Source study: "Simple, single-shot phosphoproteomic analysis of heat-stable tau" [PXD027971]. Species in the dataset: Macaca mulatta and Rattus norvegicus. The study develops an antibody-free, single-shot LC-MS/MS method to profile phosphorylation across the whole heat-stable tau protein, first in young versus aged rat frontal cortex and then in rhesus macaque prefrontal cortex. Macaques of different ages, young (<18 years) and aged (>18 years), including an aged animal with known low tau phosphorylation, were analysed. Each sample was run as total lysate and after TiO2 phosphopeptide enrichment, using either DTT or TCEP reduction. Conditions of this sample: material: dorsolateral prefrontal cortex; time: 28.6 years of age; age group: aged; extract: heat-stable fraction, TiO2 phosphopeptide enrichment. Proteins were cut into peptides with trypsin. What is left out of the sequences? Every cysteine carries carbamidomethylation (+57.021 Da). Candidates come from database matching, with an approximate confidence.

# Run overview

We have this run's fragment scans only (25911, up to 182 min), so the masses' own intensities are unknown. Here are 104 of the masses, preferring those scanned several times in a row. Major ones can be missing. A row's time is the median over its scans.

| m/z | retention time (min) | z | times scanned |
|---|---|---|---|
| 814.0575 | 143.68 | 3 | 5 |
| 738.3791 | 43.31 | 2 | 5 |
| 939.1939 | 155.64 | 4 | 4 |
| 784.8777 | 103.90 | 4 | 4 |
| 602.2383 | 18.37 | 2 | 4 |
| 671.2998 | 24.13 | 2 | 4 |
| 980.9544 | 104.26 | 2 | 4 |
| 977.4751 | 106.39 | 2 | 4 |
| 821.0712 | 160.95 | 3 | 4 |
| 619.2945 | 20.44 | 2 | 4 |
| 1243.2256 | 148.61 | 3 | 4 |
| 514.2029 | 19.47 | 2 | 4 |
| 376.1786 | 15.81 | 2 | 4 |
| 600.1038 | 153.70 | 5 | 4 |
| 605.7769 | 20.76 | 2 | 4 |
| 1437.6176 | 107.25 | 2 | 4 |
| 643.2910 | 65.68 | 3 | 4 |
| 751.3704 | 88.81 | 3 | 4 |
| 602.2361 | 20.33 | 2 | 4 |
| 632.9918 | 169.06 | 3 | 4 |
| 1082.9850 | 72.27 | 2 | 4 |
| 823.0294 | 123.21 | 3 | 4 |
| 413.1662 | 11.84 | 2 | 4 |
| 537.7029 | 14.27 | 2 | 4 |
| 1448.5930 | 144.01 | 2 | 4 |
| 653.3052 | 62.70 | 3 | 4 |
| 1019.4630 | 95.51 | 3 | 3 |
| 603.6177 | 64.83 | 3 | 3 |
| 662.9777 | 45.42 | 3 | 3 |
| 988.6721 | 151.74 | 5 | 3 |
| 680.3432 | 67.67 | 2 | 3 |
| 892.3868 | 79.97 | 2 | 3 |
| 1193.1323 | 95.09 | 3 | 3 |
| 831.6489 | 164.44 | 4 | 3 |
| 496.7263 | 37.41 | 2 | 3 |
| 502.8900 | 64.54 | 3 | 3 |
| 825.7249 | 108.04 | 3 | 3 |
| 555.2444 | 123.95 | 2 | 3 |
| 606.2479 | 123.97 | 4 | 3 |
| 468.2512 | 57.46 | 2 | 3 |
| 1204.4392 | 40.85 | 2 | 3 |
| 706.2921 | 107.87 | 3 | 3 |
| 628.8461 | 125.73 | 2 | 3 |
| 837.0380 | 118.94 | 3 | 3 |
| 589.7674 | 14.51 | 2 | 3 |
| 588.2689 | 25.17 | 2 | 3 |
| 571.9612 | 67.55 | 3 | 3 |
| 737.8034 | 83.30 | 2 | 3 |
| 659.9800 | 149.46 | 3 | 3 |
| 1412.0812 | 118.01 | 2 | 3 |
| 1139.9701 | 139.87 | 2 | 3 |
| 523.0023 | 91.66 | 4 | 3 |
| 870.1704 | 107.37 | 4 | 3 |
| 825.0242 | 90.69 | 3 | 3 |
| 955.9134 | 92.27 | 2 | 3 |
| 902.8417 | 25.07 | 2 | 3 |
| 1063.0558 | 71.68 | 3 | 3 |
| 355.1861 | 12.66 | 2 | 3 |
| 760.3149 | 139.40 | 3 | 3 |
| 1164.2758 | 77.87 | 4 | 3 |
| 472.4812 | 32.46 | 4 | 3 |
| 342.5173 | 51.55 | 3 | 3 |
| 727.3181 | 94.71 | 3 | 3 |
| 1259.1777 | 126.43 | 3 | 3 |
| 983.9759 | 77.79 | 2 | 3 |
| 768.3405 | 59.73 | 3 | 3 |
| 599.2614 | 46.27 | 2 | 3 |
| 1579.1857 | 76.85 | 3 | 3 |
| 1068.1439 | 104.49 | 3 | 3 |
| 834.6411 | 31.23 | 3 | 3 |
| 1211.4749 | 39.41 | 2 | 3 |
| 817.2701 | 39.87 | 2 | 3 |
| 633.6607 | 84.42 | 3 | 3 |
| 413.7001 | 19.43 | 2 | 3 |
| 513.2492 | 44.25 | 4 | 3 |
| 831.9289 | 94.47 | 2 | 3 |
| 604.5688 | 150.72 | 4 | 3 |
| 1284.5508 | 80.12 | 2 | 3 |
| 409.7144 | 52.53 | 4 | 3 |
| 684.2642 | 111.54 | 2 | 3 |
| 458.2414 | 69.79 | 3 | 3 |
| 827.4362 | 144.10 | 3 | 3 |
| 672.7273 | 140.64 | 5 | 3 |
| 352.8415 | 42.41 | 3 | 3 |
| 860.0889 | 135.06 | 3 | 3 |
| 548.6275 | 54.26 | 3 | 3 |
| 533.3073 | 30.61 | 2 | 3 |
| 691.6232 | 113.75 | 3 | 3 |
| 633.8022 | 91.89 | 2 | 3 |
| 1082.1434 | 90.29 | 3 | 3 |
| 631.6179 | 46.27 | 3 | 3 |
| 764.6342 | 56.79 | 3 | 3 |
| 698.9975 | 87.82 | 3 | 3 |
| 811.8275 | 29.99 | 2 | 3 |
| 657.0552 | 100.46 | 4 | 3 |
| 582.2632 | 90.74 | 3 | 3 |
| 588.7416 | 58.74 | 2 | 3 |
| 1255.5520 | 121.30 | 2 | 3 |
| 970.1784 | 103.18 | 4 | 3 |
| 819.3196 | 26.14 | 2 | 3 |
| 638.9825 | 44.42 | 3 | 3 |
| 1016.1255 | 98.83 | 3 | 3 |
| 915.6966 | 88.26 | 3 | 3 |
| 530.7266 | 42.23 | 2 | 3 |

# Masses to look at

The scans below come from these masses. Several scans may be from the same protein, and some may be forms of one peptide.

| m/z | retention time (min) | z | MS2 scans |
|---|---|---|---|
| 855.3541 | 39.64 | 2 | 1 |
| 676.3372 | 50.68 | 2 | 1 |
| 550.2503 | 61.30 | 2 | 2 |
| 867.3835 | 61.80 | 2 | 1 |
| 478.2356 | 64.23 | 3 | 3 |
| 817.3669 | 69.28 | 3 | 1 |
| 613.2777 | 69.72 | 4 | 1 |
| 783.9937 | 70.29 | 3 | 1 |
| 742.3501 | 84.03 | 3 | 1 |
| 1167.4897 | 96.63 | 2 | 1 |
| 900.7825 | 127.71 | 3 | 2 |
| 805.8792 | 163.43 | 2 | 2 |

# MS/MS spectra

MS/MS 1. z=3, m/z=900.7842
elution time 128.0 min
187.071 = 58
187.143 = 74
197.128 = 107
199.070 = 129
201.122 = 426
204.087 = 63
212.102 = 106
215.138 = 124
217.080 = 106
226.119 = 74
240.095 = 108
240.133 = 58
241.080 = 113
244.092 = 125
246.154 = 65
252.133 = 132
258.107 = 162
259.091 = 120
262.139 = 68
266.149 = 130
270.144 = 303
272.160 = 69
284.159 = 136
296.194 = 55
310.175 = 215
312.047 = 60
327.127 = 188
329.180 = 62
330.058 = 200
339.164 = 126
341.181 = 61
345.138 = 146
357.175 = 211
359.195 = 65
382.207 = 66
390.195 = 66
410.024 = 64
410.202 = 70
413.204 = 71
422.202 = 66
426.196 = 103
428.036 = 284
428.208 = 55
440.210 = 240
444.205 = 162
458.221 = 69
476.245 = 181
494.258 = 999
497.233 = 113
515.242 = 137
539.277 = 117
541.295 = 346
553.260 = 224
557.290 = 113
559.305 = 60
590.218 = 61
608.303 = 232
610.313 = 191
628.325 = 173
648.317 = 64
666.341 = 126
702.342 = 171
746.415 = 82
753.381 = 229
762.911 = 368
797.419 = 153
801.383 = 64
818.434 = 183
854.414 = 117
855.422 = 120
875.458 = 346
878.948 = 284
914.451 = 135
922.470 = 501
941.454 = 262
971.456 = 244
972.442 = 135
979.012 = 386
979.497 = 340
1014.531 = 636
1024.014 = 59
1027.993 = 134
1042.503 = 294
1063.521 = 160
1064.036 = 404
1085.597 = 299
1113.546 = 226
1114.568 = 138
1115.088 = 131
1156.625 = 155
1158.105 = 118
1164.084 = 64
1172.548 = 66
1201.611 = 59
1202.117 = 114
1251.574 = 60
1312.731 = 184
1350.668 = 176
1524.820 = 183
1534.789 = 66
Best match: LSSSTVAISYS(ph)PDRAPLGPLNPSYK
How sure: 99%
From: MAP7 domain containing 2 (MAP7D2, A0A1D5Q3T0)
Annotation:
310.175,y2
494.258,y4
608.303,y5
818.434,y7
875.458,y8
1085.597,y10
1156.625,y11
1312.731,y12
1524.820,y14
762.911,y14(2+)
971.456,y17(2+)
1027.993,y18(2+)
1063.521,y19(2+)
201.122,b2
476.245,y4-H2O
797.419,y15-H3PO4(2+)
878.948,y16-H3PO4(2+)
922.470,y17-H3PO4(2+)
979.012,y18-H3PO4(2+)
1014.531,y19-H3PO4(2+)
1158.105,y22-H3PO4(2+)
1201.611,y23-H3PO4(2+)
270.144,b3-H2O
357.175,b4-H2O
458.221,b5-H2O
557.290,b6-H2O
628.325,b7-H2O
1350.668,parent(2+)
212.102,internal NP
272.160,internal TVA
382.207,internal GPLN
1202.117,y23-H3PO4(2+) isotope

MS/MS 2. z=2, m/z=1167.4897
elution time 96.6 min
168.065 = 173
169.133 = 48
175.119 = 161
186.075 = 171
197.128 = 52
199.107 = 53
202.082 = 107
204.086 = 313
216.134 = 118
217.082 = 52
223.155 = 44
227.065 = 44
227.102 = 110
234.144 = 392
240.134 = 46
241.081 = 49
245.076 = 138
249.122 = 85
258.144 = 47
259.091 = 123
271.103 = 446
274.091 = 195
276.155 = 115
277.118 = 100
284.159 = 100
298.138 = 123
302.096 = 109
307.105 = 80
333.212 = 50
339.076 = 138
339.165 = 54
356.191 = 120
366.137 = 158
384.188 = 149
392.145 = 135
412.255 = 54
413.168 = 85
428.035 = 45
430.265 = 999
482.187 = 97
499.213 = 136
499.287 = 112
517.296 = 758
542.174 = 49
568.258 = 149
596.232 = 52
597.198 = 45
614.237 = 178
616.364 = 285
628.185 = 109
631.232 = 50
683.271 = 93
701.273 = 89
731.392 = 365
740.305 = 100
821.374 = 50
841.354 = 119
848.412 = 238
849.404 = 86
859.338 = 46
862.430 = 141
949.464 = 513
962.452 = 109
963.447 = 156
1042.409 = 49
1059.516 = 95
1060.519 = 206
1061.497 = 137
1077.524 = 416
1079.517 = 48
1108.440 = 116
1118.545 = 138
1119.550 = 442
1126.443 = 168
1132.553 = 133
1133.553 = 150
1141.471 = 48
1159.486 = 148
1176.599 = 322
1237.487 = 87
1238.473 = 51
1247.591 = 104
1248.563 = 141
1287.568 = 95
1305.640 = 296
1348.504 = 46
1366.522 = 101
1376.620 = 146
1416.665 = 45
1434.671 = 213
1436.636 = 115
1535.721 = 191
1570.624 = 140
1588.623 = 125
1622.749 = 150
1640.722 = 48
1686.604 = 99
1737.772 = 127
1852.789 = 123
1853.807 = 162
Best match: SNS(ph)LDDSTEEVQSMDVSPVSK
How sure: 95%
From: MAP7 domain containing 2 (MAP7D2, A0A1D5Q3T0)
Annotation:
234.144,y2
333.212,y3
430.265,y4
517.296,y5
616.364,y6
731.392,y7
862.430,y8
949.464,y9
1077.524,y10
1176.599,y11
1305.640,y12
1434.671,y13
1535.721,y14
1622.749,y15
1737.772,y16
1852.789,y17
202.082,b2
597.198,b5
216.134,y2-H2O
412.255,y4-H2O
499.287,y5-H2O
1059.516,y10-H2O
1416.665,y13-H2O
271.103,b3-H3PO4
384.188,b4-H3PO4
499.213,b5-H3PO4
614.237,b6-H3PO4
701.273,b7-H3PO4
1159.486,b11-H3PO4
169.133,internal PV-CO
197.128,internal PV
241.081,internal EE-H2O
259.091,internal EE
284.159,internal VSP
1853.807,y17 isotope

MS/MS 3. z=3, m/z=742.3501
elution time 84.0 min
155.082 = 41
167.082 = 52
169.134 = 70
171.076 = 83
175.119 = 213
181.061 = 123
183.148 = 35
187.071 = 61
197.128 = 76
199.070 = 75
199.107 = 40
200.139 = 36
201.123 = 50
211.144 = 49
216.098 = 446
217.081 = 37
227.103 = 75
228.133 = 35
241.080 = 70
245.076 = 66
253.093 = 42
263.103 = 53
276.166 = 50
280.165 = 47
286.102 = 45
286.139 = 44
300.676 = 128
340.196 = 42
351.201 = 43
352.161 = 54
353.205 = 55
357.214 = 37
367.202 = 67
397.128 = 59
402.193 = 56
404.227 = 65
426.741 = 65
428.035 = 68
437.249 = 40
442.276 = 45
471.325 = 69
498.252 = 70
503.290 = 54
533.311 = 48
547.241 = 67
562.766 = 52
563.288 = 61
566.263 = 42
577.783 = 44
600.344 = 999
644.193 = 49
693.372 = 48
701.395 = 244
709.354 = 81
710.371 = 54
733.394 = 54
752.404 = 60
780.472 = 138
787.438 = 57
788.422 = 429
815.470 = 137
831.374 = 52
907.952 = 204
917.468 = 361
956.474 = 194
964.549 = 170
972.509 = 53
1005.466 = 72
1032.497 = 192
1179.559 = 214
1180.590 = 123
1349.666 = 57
Best match: TNPPGGKGS(ph)GIFDESTPVQTR
How sure: 90%
From: Jupiter microtubule associated homolog 2 (EGK_12348, G7NQS7)
Annotation:
175.119,y1
276.166,y2
404.227,y3
503.290,y4
600.344,y5
300.676,y5(2+)
701.395,y6
351.201,y6(2+)
788.422,y7
917.468,y8
1032.497,y9
1179.559,y10
1349.666,y12
1005.466,y19(2+)
216.098,b2
709.354,b8
907.952,y18-H3PO4(2+)
956.474,y19-H3PO4(2+)
199.070,b2-NH3
155.082,internal PG
169.134,internal PV-CO
197.128,internal PV
199.107,internal TP
200.139,internal VQ-CO
217.081,internal ES
228.133,internal VQ
245.076,internal DE
263.103,internal FD
286.139,internal STP
340.196,internal PGGK
437.249,internal PPGGK

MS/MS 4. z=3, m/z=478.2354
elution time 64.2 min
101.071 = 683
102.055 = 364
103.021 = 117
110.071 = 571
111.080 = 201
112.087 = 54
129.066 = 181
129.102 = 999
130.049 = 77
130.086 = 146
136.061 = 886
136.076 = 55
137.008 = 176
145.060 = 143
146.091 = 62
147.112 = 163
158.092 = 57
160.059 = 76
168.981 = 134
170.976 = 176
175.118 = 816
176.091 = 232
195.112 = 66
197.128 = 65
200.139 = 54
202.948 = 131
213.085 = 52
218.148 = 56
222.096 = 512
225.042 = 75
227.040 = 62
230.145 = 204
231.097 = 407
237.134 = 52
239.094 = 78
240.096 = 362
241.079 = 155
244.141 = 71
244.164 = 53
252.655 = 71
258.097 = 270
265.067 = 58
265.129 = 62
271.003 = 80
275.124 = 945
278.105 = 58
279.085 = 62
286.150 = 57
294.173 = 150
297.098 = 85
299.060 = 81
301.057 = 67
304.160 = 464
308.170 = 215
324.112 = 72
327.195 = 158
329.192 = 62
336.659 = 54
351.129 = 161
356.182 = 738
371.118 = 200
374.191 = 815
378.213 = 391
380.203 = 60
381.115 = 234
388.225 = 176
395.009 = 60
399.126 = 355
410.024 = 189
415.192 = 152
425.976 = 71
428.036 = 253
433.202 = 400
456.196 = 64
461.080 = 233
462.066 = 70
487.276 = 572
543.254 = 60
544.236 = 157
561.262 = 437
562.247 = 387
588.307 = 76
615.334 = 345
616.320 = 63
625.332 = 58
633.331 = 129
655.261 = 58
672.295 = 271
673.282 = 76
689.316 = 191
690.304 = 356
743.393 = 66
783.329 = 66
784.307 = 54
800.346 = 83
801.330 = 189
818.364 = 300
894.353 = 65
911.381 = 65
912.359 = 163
Best match: TEAELAKEEQER
How sure: 80%
From: Nucleolar protein 14 (NOP14, H9G162), if the peptide is right
Annotation:
175.118,y1
304.160,y2
561.262,y4
690.304,y5
231.097,b2
743.393,b7
158.092,y1-NH3
286.150,y2-H2O
415.192,y3-NH3
543.254,y4-H2O
544.236,y4-NH3
672.295,y5-H2O
673.282,y5-NH3
213.085,b2-H2O
101.071,immonium Q
102.055,immonium E
112.087,immonium R-NH3

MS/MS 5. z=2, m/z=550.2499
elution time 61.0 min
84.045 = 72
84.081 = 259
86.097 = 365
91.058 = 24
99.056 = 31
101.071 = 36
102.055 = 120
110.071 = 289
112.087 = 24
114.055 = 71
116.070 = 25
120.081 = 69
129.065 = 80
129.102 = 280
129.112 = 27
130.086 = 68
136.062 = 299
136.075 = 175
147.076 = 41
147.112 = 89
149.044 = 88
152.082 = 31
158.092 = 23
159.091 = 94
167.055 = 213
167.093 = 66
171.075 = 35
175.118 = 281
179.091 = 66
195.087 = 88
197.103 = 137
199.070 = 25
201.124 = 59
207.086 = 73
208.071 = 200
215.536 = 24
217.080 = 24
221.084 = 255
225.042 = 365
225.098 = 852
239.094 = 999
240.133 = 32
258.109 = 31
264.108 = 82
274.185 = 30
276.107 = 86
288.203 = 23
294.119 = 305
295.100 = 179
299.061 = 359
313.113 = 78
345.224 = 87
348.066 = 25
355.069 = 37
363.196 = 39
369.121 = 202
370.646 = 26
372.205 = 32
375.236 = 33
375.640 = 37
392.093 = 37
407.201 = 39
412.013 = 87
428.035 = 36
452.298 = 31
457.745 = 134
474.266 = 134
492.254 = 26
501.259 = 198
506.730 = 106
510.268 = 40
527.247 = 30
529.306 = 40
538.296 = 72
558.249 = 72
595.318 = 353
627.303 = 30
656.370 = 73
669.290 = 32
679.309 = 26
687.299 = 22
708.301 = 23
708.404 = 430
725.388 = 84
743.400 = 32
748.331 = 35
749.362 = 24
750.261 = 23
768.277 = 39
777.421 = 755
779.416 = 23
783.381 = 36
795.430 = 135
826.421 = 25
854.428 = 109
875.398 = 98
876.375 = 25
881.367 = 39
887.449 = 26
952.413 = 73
Best match: SHS(ph)IGYSIR
How sure: 99%
From: TPD52 like 1 (TPD52L1, A0A5F8APT0)
Annotation:
175.118,y1
288.203,y2
375.236,y3
538.296,y4
595.318,y5
708.404,y6
875.398,y7
506.730,y8(2+)
225.098,b2
392.093,b3
158.092,y1-NH3
777.421,y7-H3PO4
457.745,y8-H3PO4(2+)
207.086,b2-H2O
294.119,b3-H3PO4
407.201,b4-H3PO4
197.103,a2
501.259,parent-H3PO4(2+)
201.124,internal SI
86.097,immonium L/I
110.071,immonium H
112.087,immonium R-NH3
129.112,immonium R
136.075,immonium Y

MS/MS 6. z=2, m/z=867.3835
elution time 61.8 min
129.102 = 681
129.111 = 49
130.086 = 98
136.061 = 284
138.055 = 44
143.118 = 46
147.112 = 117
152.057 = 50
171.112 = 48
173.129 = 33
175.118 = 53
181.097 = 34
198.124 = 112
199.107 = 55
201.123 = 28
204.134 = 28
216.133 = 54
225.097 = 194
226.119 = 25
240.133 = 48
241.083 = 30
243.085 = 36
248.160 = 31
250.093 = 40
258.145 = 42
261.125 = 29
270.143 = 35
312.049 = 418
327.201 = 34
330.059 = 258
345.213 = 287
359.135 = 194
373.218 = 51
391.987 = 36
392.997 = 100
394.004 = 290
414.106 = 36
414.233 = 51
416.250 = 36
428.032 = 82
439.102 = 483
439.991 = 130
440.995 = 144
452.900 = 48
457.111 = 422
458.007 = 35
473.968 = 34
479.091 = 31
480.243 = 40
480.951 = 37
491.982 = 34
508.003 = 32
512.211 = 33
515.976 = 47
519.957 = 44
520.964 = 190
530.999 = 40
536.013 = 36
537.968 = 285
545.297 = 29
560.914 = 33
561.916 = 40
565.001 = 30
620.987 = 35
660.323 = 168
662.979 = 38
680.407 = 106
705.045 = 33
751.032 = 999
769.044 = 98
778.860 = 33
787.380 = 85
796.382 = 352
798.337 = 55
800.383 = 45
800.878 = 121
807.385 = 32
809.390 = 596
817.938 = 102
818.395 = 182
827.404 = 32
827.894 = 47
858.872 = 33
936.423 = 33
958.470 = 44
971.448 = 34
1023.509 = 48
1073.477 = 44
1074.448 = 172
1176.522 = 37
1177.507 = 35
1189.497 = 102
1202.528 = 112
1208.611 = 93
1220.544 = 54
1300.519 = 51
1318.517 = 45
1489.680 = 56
Best match: KSTVEDFEANTS(ph)PTK
How sure: 98%
From: KIAA1946 (FAM171B, I2CYI2)
Annotation:
147.112,y1
248.160,y2
345.213,y3
512.211,y4
798.337,y7
1074.448,y9
1318.517,y11
216.133,b2
416.250,b4
545.297,b5
660.323,b6
807.385,b7
936.423,b8
129.102,y1-H2O
130.086,y1-NH3
327.201,y3-H2O
414.233,y4-H3PO4
1220.544,y11-H3PO4
198.124,b2-H2O
199.107,b2-NH3
1489.680,b14-H3PO4
818.395,parent-H3PO4(2+)
858.872,parent-NH3(2+)

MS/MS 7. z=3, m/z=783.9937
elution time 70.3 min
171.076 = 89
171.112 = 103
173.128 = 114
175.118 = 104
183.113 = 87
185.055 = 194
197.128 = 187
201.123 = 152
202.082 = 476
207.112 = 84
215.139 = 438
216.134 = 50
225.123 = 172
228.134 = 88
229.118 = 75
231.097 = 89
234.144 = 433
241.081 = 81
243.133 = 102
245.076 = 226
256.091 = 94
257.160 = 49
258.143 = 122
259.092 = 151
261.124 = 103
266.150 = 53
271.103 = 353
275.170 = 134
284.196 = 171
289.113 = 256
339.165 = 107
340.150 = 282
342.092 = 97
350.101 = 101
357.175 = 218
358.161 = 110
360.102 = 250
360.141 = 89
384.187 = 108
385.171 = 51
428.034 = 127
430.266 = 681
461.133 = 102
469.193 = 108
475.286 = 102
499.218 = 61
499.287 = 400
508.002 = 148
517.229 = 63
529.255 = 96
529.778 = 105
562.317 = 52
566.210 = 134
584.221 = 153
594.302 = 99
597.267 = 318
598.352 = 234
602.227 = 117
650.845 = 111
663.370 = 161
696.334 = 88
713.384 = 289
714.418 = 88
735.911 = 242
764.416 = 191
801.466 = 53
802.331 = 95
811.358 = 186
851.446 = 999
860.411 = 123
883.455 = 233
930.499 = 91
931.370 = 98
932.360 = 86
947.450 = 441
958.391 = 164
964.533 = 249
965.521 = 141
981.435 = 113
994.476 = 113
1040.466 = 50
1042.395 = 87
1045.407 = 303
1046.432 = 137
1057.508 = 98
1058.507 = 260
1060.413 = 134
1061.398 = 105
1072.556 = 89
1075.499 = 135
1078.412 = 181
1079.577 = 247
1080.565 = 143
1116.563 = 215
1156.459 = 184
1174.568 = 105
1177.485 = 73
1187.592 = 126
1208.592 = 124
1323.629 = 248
Compared with scan 2, the neutral mass is about 15.99 Da heavier. Recurring here: scan 2's b2, y2 and y4.
Best match: SNSLDDSTEEVQSM(ox)DVS(ph)PVSK
How sure: 99%
From: MAP7 domain containing 2 (MAP7D2, A0A1D5Q3T0)
Annotation:
234.144,y2
430.266,y4
597.267,y5
696.334,y6
811.358,y7
958.391,y8
202.082,b2
289.113,b3
517.229,b5
1078.412,b10
1177.485,b11
216.134,y2-H2O
499.287,y5-H3PO4
598.352,y6-H3PO4
713.384,y7-H3PO4
860.411,y8-H3PO4
947.450,y9-H3PO4
1075.499,y10-H3PO4
1156.459,y10-NH3
1174.568,y11-H3PO4
185.055,b2-NH3
271.103,b3-H2O
384.187,b4-H2O
385.171,b4-NH3
499.218,b5-H2O
802.331,b8-H2O
931.370,b9-H2O
1060.413,b10-H2O
1061.398,b10-NH3
339.165,internal EVQ-H2O
350.101,internal SM(ox)D
357.175,internal EVQ
360.141,internal TEE
Another precursor seems to contribute: ELDEDISTTSSIQK (2+), giving b2 243.133, y2 275.170, b3 358.161, y4 475.286, y5 562.317, b5 602.227, y6 663.370, y7 764.416, y8 851.446, y9 964.533, y11 1208.592, y12 1323.629

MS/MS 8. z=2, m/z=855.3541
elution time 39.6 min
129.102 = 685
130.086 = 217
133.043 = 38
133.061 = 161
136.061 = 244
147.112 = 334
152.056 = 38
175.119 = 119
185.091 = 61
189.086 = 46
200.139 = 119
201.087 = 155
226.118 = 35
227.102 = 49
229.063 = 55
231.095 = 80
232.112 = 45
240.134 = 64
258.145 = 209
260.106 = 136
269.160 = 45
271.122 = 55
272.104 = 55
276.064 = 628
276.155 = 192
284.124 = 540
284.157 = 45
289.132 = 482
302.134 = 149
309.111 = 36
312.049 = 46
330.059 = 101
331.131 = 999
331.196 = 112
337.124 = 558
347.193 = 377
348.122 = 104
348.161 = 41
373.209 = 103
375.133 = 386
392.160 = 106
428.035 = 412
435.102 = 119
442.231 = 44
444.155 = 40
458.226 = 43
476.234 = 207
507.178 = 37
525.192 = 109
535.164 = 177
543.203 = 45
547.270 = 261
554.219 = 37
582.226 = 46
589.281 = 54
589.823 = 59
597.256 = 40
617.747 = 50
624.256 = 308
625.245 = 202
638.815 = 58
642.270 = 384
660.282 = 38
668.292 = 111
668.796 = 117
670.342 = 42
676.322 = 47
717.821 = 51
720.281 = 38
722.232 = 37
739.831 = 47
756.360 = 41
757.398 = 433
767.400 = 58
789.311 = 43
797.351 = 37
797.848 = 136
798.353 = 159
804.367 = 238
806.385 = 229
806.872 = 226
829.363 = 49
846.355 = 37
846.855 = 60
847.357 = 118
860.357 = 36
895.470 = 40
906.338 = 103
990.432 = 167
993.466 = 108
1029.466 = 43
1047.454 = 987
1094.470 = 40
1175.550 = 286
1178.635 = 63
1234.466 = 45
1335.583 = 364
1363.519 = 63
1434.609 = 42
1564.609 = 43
Best match: DCVCKGGEGAEAEAEK
How sure: 90%
From: Metallothionein (MT3, F7C8V1)
Annotation:
147.112,y1
276.155,y2
347.193,y3
476.234,y4
547.270,y5
676.322,y6
804.367,y8
990.432,y10
1047.454,y11
1175.550,y12
1335.583,y13
668.292,y13(2+)
717.821,y14(2+)
797.848,y15(2+)
276.064,b2
375.133,b3
535.164,b4
720.281,b6
906.338,b8
582.226,b11(2+)
1234.466,b12
617.747,b12(2+)
1363.519,b13
129.102,y1-H2O
130.086,y1-NH3
258.145,y2-H2O
458.226,y4-H2O
846.355,parent-H2O(2+)
846.855,parent-NH3(2+)
133.043,immonium C(cam)
668.796,y13(2+) isotope
798.353,y15(2+) isotope
847.357,parent-NH3(2+) isotope

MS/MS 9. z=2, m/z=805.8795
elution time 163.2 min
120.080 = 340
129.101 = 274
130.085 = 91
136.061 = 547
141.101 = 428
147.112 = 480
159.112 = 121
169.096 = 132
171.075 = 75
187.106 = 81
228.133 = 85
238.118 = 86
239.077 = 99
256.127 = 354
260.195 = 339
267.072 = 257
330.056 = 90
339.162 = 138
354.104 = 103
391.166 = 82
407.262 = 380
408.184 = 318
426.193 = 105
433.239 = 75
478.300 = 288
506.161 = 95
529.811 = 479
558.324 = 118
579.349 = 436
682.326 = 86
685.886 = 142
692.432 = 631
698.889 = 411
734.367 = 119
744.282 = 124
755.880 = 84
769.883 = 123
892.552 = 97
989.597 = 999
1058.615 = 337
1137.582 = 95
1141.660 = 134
Best match: S(ph)VSTS(ph)PSILTAFLK
How sure: 85%
Other possibilities: SVS(ph)TS(ph)PSILTAFLK (confidence 15%)
From: GPRIN family member 3 (GPRIN3, A0A5F7ZUZ2)
Annotation (first sequence):
147.112,y1
260.195,y2
407.262,y3
478.300,y4
579.349,y5
692.432,y6
892.552,y8
989.597,y9
267.072,b2
354.104,b3
129.101,y1-H2O
130.085,y1-NH3
1058.615,y10-H3PO4
529.811,y10-H3PO4(2+)
169.096,b2-H3PO4
256.127,b3-H3PO4
239.077,a2
159.112,internal VS-CO
187.106,internal VS
433.239,internal LTAF
120.080,immonium F

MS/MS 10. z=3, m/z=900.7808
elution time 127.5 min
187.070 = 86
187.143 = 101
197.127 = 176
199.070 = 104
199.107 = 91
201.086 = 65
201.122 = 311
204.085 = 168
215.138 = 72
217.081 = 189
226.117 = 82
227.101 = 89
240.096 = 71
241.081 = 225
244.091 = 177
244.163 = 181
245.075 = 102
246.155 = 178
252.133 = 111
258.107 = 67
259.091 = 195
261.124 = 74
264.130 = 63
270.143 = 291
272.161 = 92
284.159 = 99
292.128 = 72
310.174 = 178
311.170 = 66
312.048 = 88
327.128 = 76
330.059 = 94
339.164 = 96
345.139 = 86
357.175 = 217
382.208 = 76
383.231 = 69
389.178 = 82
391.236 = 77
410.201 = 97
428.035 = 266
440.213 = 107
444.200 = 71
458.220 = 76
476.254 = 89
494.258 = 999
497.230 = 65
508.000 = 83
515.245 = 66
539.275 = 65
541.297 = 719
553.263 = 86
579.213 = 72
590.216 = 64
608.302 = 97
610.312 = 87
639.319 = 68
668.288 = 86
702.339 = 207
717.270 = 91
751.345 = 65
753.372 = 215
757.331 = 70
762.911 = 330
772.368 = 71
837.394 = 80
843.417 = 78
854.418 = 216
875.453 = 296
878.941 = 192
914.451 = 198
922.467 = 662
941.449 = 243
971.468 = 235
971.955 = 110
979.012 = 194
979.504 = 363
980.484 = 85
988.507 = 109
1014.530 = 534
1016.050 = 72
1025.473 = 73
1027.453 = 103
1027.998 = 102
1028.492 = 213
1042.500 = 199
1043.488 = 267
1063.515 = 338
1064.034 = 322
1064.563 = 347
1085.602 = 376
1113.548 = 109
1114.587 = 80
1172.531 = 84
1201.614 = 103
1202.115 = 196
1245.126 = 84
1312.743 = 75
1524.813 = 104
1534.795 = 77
Same precursor as scan 1. Recurring here: that scan's y8, y10, y12, y14, y14(2+), y17(2+), y18(2+) and y19(2+).
Best match: LSSSTVAISYS(ph)PDRAPLGPLNPSYK
How sure: 90%
Other possibilities: LSSSTVAIS(ph)YSPDRAPLGPLNPSYK (confidence 5%)
From: MAP7 domain containing 2 (MAP7D2, A0A1D5Q3T0)
Annotation (first sequence):
310.174,y2
199.107,y3(2+)
494.258,y4
608.302,y5
875.453,y8
1085.602,y10
1312.743,y12
1524.813,y14
762.911,y14(2+)
971.468,y17(2+)
1027.998,y18(2+)
1063.515,y19(2+)
201.122,b2
476.254,y4-H2O
837.394,y15-H2O(2+)
878.941,y16-H3PO4(2+)
922.467,y17-H3PO4(2+)
979.012,y18-H3PO4(2+)
1014.530,y19-H3PO4(2+)
1114.587,y21-H3PO4(2+)
1201.614,y23-H3PO4(2+)
1245.126,y24-H3PO4(2+)
270.143,b3-H2O
357.175,b4-H2O
458.220,b5-H2O
272.161,internal TVA
382.208,internal GPLN
1028.492,y18(2+) isotope
1202.115,y23-H3PO4(2+) isotope

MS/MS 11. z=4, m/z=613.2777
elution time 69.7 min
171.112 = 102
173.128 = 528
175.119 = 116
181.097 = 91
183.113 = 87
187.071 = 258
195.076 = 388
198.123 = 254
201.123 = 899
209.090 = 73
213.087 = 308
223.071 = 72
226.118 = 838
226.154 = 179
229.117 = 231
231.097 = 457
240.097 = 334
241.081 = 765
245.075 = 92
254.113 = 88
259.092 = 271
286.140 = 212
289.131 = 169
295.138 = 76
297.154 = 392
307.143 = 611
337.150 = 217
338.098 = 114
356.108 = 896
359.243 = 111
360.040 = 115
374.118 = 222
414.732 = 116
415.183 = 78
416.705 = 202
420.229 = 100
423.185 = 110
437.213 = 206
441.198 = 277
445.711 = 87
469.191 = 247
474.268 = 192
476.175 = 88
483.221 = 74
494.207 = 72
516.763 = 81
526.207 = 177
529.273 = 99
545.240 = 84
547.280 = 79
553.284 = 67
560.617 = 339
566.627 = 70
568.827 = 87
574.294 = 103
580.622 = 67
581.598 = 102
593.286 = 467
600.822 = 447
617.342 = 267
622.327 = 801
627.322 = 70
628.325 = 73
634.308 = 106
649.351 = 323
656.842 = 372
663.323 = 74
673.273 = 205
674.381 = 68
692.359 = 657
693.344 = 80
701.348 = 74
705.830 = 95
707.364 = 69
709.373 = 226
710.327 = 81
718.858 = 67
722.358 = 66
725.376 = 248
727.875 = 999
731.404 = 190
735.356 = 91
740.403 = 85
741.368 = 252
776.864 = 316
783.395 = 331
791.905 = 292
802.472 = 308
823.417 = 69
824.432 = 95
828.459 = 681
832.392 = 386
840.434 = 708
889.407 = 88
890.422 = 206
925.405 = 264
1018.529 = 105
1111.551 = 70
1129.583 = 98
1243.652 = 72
Best match: EEDLGEPQAAS(ph)PQHRPAHLCK
How sure: 99%
From: GPRIN family member 3 (GPRIN3, A0A5F7ZUZ2)
Annotation:
307.143,y2
420.229,y3
628.325,y5
725.376,y6
1018.529,y8
1243.652,y10
622.327,y10(2+)
705.830,y11(2+)
776.864,y13(2+)
889.407,y15(2+)
593.286,y15(3+)
259.092,b2
374.118,b3
673.273,b6
289.131,y2-H2O
1129.583,y9-NH3
656.842,y11-H3PO4(2+)
692.359,y12-H3PO4(2+)
727.875,y13-H3PO4(2+)
791.905,y14-H3PO4(2+)
832.392,y14-NH3(2+)
840.434,y15-H3PO4(2+)
241.081,b2-H2O
356.108,b3-H2O
469.191,b4-H2O
526.207,b5-H2O
231.097,a2
171.112,internal LG
187.071,internal GE
198.123,internal PQ-CO
201.123,internal DL-CO
226.118,internal PQ
229.117,internal DL
245.075,internal ED
286.140,internal DLG
297.154,internal PQA
415.183,internal EDLG

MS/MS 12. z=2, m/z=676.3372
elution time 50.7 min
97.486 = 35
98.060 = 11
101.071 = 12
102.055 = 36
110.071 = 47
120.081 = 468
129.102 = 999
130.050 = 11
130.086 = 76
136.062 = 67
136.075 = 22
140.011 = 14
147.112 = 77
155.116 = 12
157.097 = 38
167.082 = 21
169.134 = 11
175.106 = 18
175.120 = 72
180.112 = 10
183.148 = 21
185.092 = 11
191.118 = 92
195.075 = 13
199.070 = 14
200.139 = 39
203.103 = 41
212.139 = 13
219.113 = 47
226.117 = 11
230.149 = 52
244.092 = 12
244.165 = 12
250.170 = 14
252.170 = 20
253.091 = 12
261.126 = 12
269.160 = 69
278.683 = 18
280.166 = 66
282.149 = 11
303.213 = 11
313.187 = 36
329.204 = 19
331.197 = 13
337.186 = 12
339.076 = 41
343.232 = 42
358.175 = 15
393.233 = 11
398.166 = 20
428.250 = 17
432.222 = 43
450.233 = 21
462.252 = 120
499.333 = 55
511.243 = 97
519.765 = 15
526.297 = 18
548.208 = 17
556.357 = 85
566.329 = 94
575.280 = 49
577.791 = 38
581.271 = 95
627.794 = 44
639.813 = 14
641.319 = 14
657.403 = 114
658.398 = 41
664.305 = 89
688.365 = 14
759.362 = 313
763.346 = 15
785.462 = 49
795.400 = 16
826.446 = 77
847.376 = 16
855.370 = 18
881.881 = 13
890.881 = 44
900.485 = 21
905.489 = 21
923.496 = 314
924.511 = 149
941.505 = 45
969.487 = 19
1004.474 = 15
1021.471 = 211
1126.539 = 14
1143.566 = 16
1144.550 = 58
Best match: TTKPPYPGS(ph)PVK
How sure: 99%
From: MAP7 domain containing 2 (MAP7D2, A0A1D5Q3T0)
Annotation:
147.112,y1
343.232,y3
664.305,y6
1021.471,y9
511.243,y9(2+)
575.280,y10(2+)
203.103,b2
331.197,b3
428.250,b4
688.365,b6
129.102,y1-H2O
130.086,y1-NH3
566.329,y6-H3PO4
826.446,y8-H3PO4
923.496,y9-H3PO4
462.252,y9-H3PO4(2+)
526.297,y10-H3PO4(2+)
185.092,b2-H2O
313.187,b3-H2O
175.106,a2
358.175,internal PPY
136.075,immonium Y

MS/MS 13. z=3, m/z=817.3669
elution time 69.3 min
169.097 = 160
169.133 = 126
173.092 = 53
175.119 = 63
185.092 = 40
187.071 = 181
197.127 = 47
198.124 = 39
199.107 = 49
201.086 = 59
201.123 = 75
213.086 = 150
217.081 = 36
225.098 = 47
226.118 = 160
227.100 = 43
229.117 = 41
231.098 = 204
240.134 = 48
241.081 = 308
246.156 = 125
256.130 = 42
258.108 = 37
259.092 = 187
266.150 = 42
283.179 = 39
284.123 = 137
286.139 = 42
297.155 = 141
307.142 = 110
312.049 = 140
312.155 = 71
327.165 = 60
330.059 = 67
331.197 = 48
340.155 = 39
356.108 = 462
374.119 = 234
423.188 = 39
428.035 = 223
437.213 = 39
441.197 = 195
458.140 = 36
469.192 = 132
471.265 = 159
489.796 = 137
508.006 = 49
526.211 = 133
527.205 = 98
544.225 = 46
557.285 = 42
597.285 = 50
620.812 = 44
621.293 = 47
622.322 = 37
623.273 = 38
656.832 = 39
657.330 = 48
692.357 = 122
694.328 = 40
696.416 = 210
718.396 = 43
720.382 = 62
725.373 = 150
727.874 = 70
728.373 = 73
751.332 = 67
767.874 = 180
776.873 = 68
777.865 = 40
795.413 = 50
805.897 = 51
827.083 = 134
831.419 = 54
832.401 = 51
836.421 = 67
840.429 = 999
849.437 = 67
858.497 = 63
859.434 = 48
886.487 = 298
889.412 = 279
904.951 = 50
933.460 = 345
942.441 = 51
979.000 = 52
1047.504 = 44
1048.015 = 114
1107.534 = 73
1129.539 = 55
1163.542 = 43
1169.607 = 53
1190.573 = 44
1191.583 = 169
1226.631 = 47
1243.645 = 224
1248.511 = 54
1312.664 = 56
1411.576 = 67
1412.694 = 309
The same neutral mass as scan 11, at another charge and at about the same time. Recurring here: that scan's b2, b3, y2, y6, y10, y10(2+), y13(2+) and y15(2+).
Best match: EEDLGEPQAAS(ph)PQHRPAHLCK
How sure: 99%
From: GPRIN family member 3 (GPRIN3, A0A5F7ZUZ2)
Annotation:
307.142,y2
557.285,y4
725.373,y6
1243.645,y10
622.322,y10(2+)
776.873,y13(2+)
889.412,y15(2+)
259.092,b2
374.119,b3
544.225,b5
1226.631,y10-NH3
1312.664,y11-H3PO4
656.832,y11-H3PO4(2+)
692.357,y12-H3PO4(2+)
727.874,y13-H3PO4(2+)
840.429,y15-H3PO4(2+)
904.951,y16-H3PO4(2+)
933.460,y17-H3PO4(2+)
1047.504,y19-H3PO4(2+)
241.081,b2-H2O
356.108,b3-H2O
469.192,b4-H2O
526.211,b5-H2O
231.098,a2
169.097,internal PA
187.071,internal GE
198.124,internal PQ-CO
199.107,internal EP-CO
201.123,internal DL-CO
226.118,internal PQ
227.100,internal EP
229.117,internal DL
284.123,internal GEP
286.139,internal DLG
297.155,internal PQA
657.330,y11-H3PO4(2+) isotope
728.373,y13-H3PO4(2+) isotope

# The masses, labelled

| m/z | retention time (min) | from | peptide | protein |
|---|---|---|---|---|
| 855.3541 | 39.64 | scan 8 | DCVCKGGEGAEAEAEK | MT3 |
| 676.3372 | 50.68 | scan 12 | TTKPPYPGS(ph)PVK | MAP7D2 |
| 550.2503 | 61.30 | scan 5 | SHS(ph)IGYSIR | TPD52L1 |
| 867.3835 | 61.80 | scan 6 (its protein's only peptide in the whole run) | KSTVEDFEANTS(ph)PTK | FAM171B (rests on one peptide) |
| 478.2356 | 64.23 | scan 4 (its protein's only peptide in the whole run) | TEAELAKEEQER (uncertain) | NOP14, if the peptide is right (rests on one peptide) |
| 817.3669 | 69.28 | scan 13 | EEDLGEPQAAS(ph)PQHRPAHLCK | GPRIN3 |
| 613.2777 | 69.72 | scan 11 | EEDLGEPQAAS(ph)PQHRPAHLCK | GPRIN3 |
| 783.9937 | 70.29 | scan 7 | SNSLDDSTEEVQSM(ox)DVS(ph)PVSK | MAP7D2 |
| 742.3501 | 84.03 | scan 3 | TNPPGGKGS(ph)GIFDESTPVQTR | Jupiter microtubule associated homolog 2 (G7NQS7) |
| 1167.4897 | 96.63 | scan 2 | SNS(ph)LDDSTEEVQSMDVSPVSK | MAP7D2 |
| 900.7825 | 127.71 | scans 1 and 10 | LSSSTVAISYS(ph)PDRAPLGPLNPSYK | MAP7D2 |
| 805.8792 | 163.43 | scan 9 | S(ph)VSTS(ph)PSILTAFLK (site uncertain) | GPRIN3 |

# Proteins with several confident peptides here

- Scans 1, 2, 7, 10 and 12: 3 peptides of MAP7 domain containing 2 (MAP7D2, A0A1D5Q3T0). These scans cover residues 217-241, 331-342 and 662-682 of its 760 residues.
- Scans 9, 11 and 13: 2 peptides of GPRIN family member 3 (GPRIN3, A0A5F7ZUZ2). These scans cover residues 22-42 and 332-345 of its 776 residues.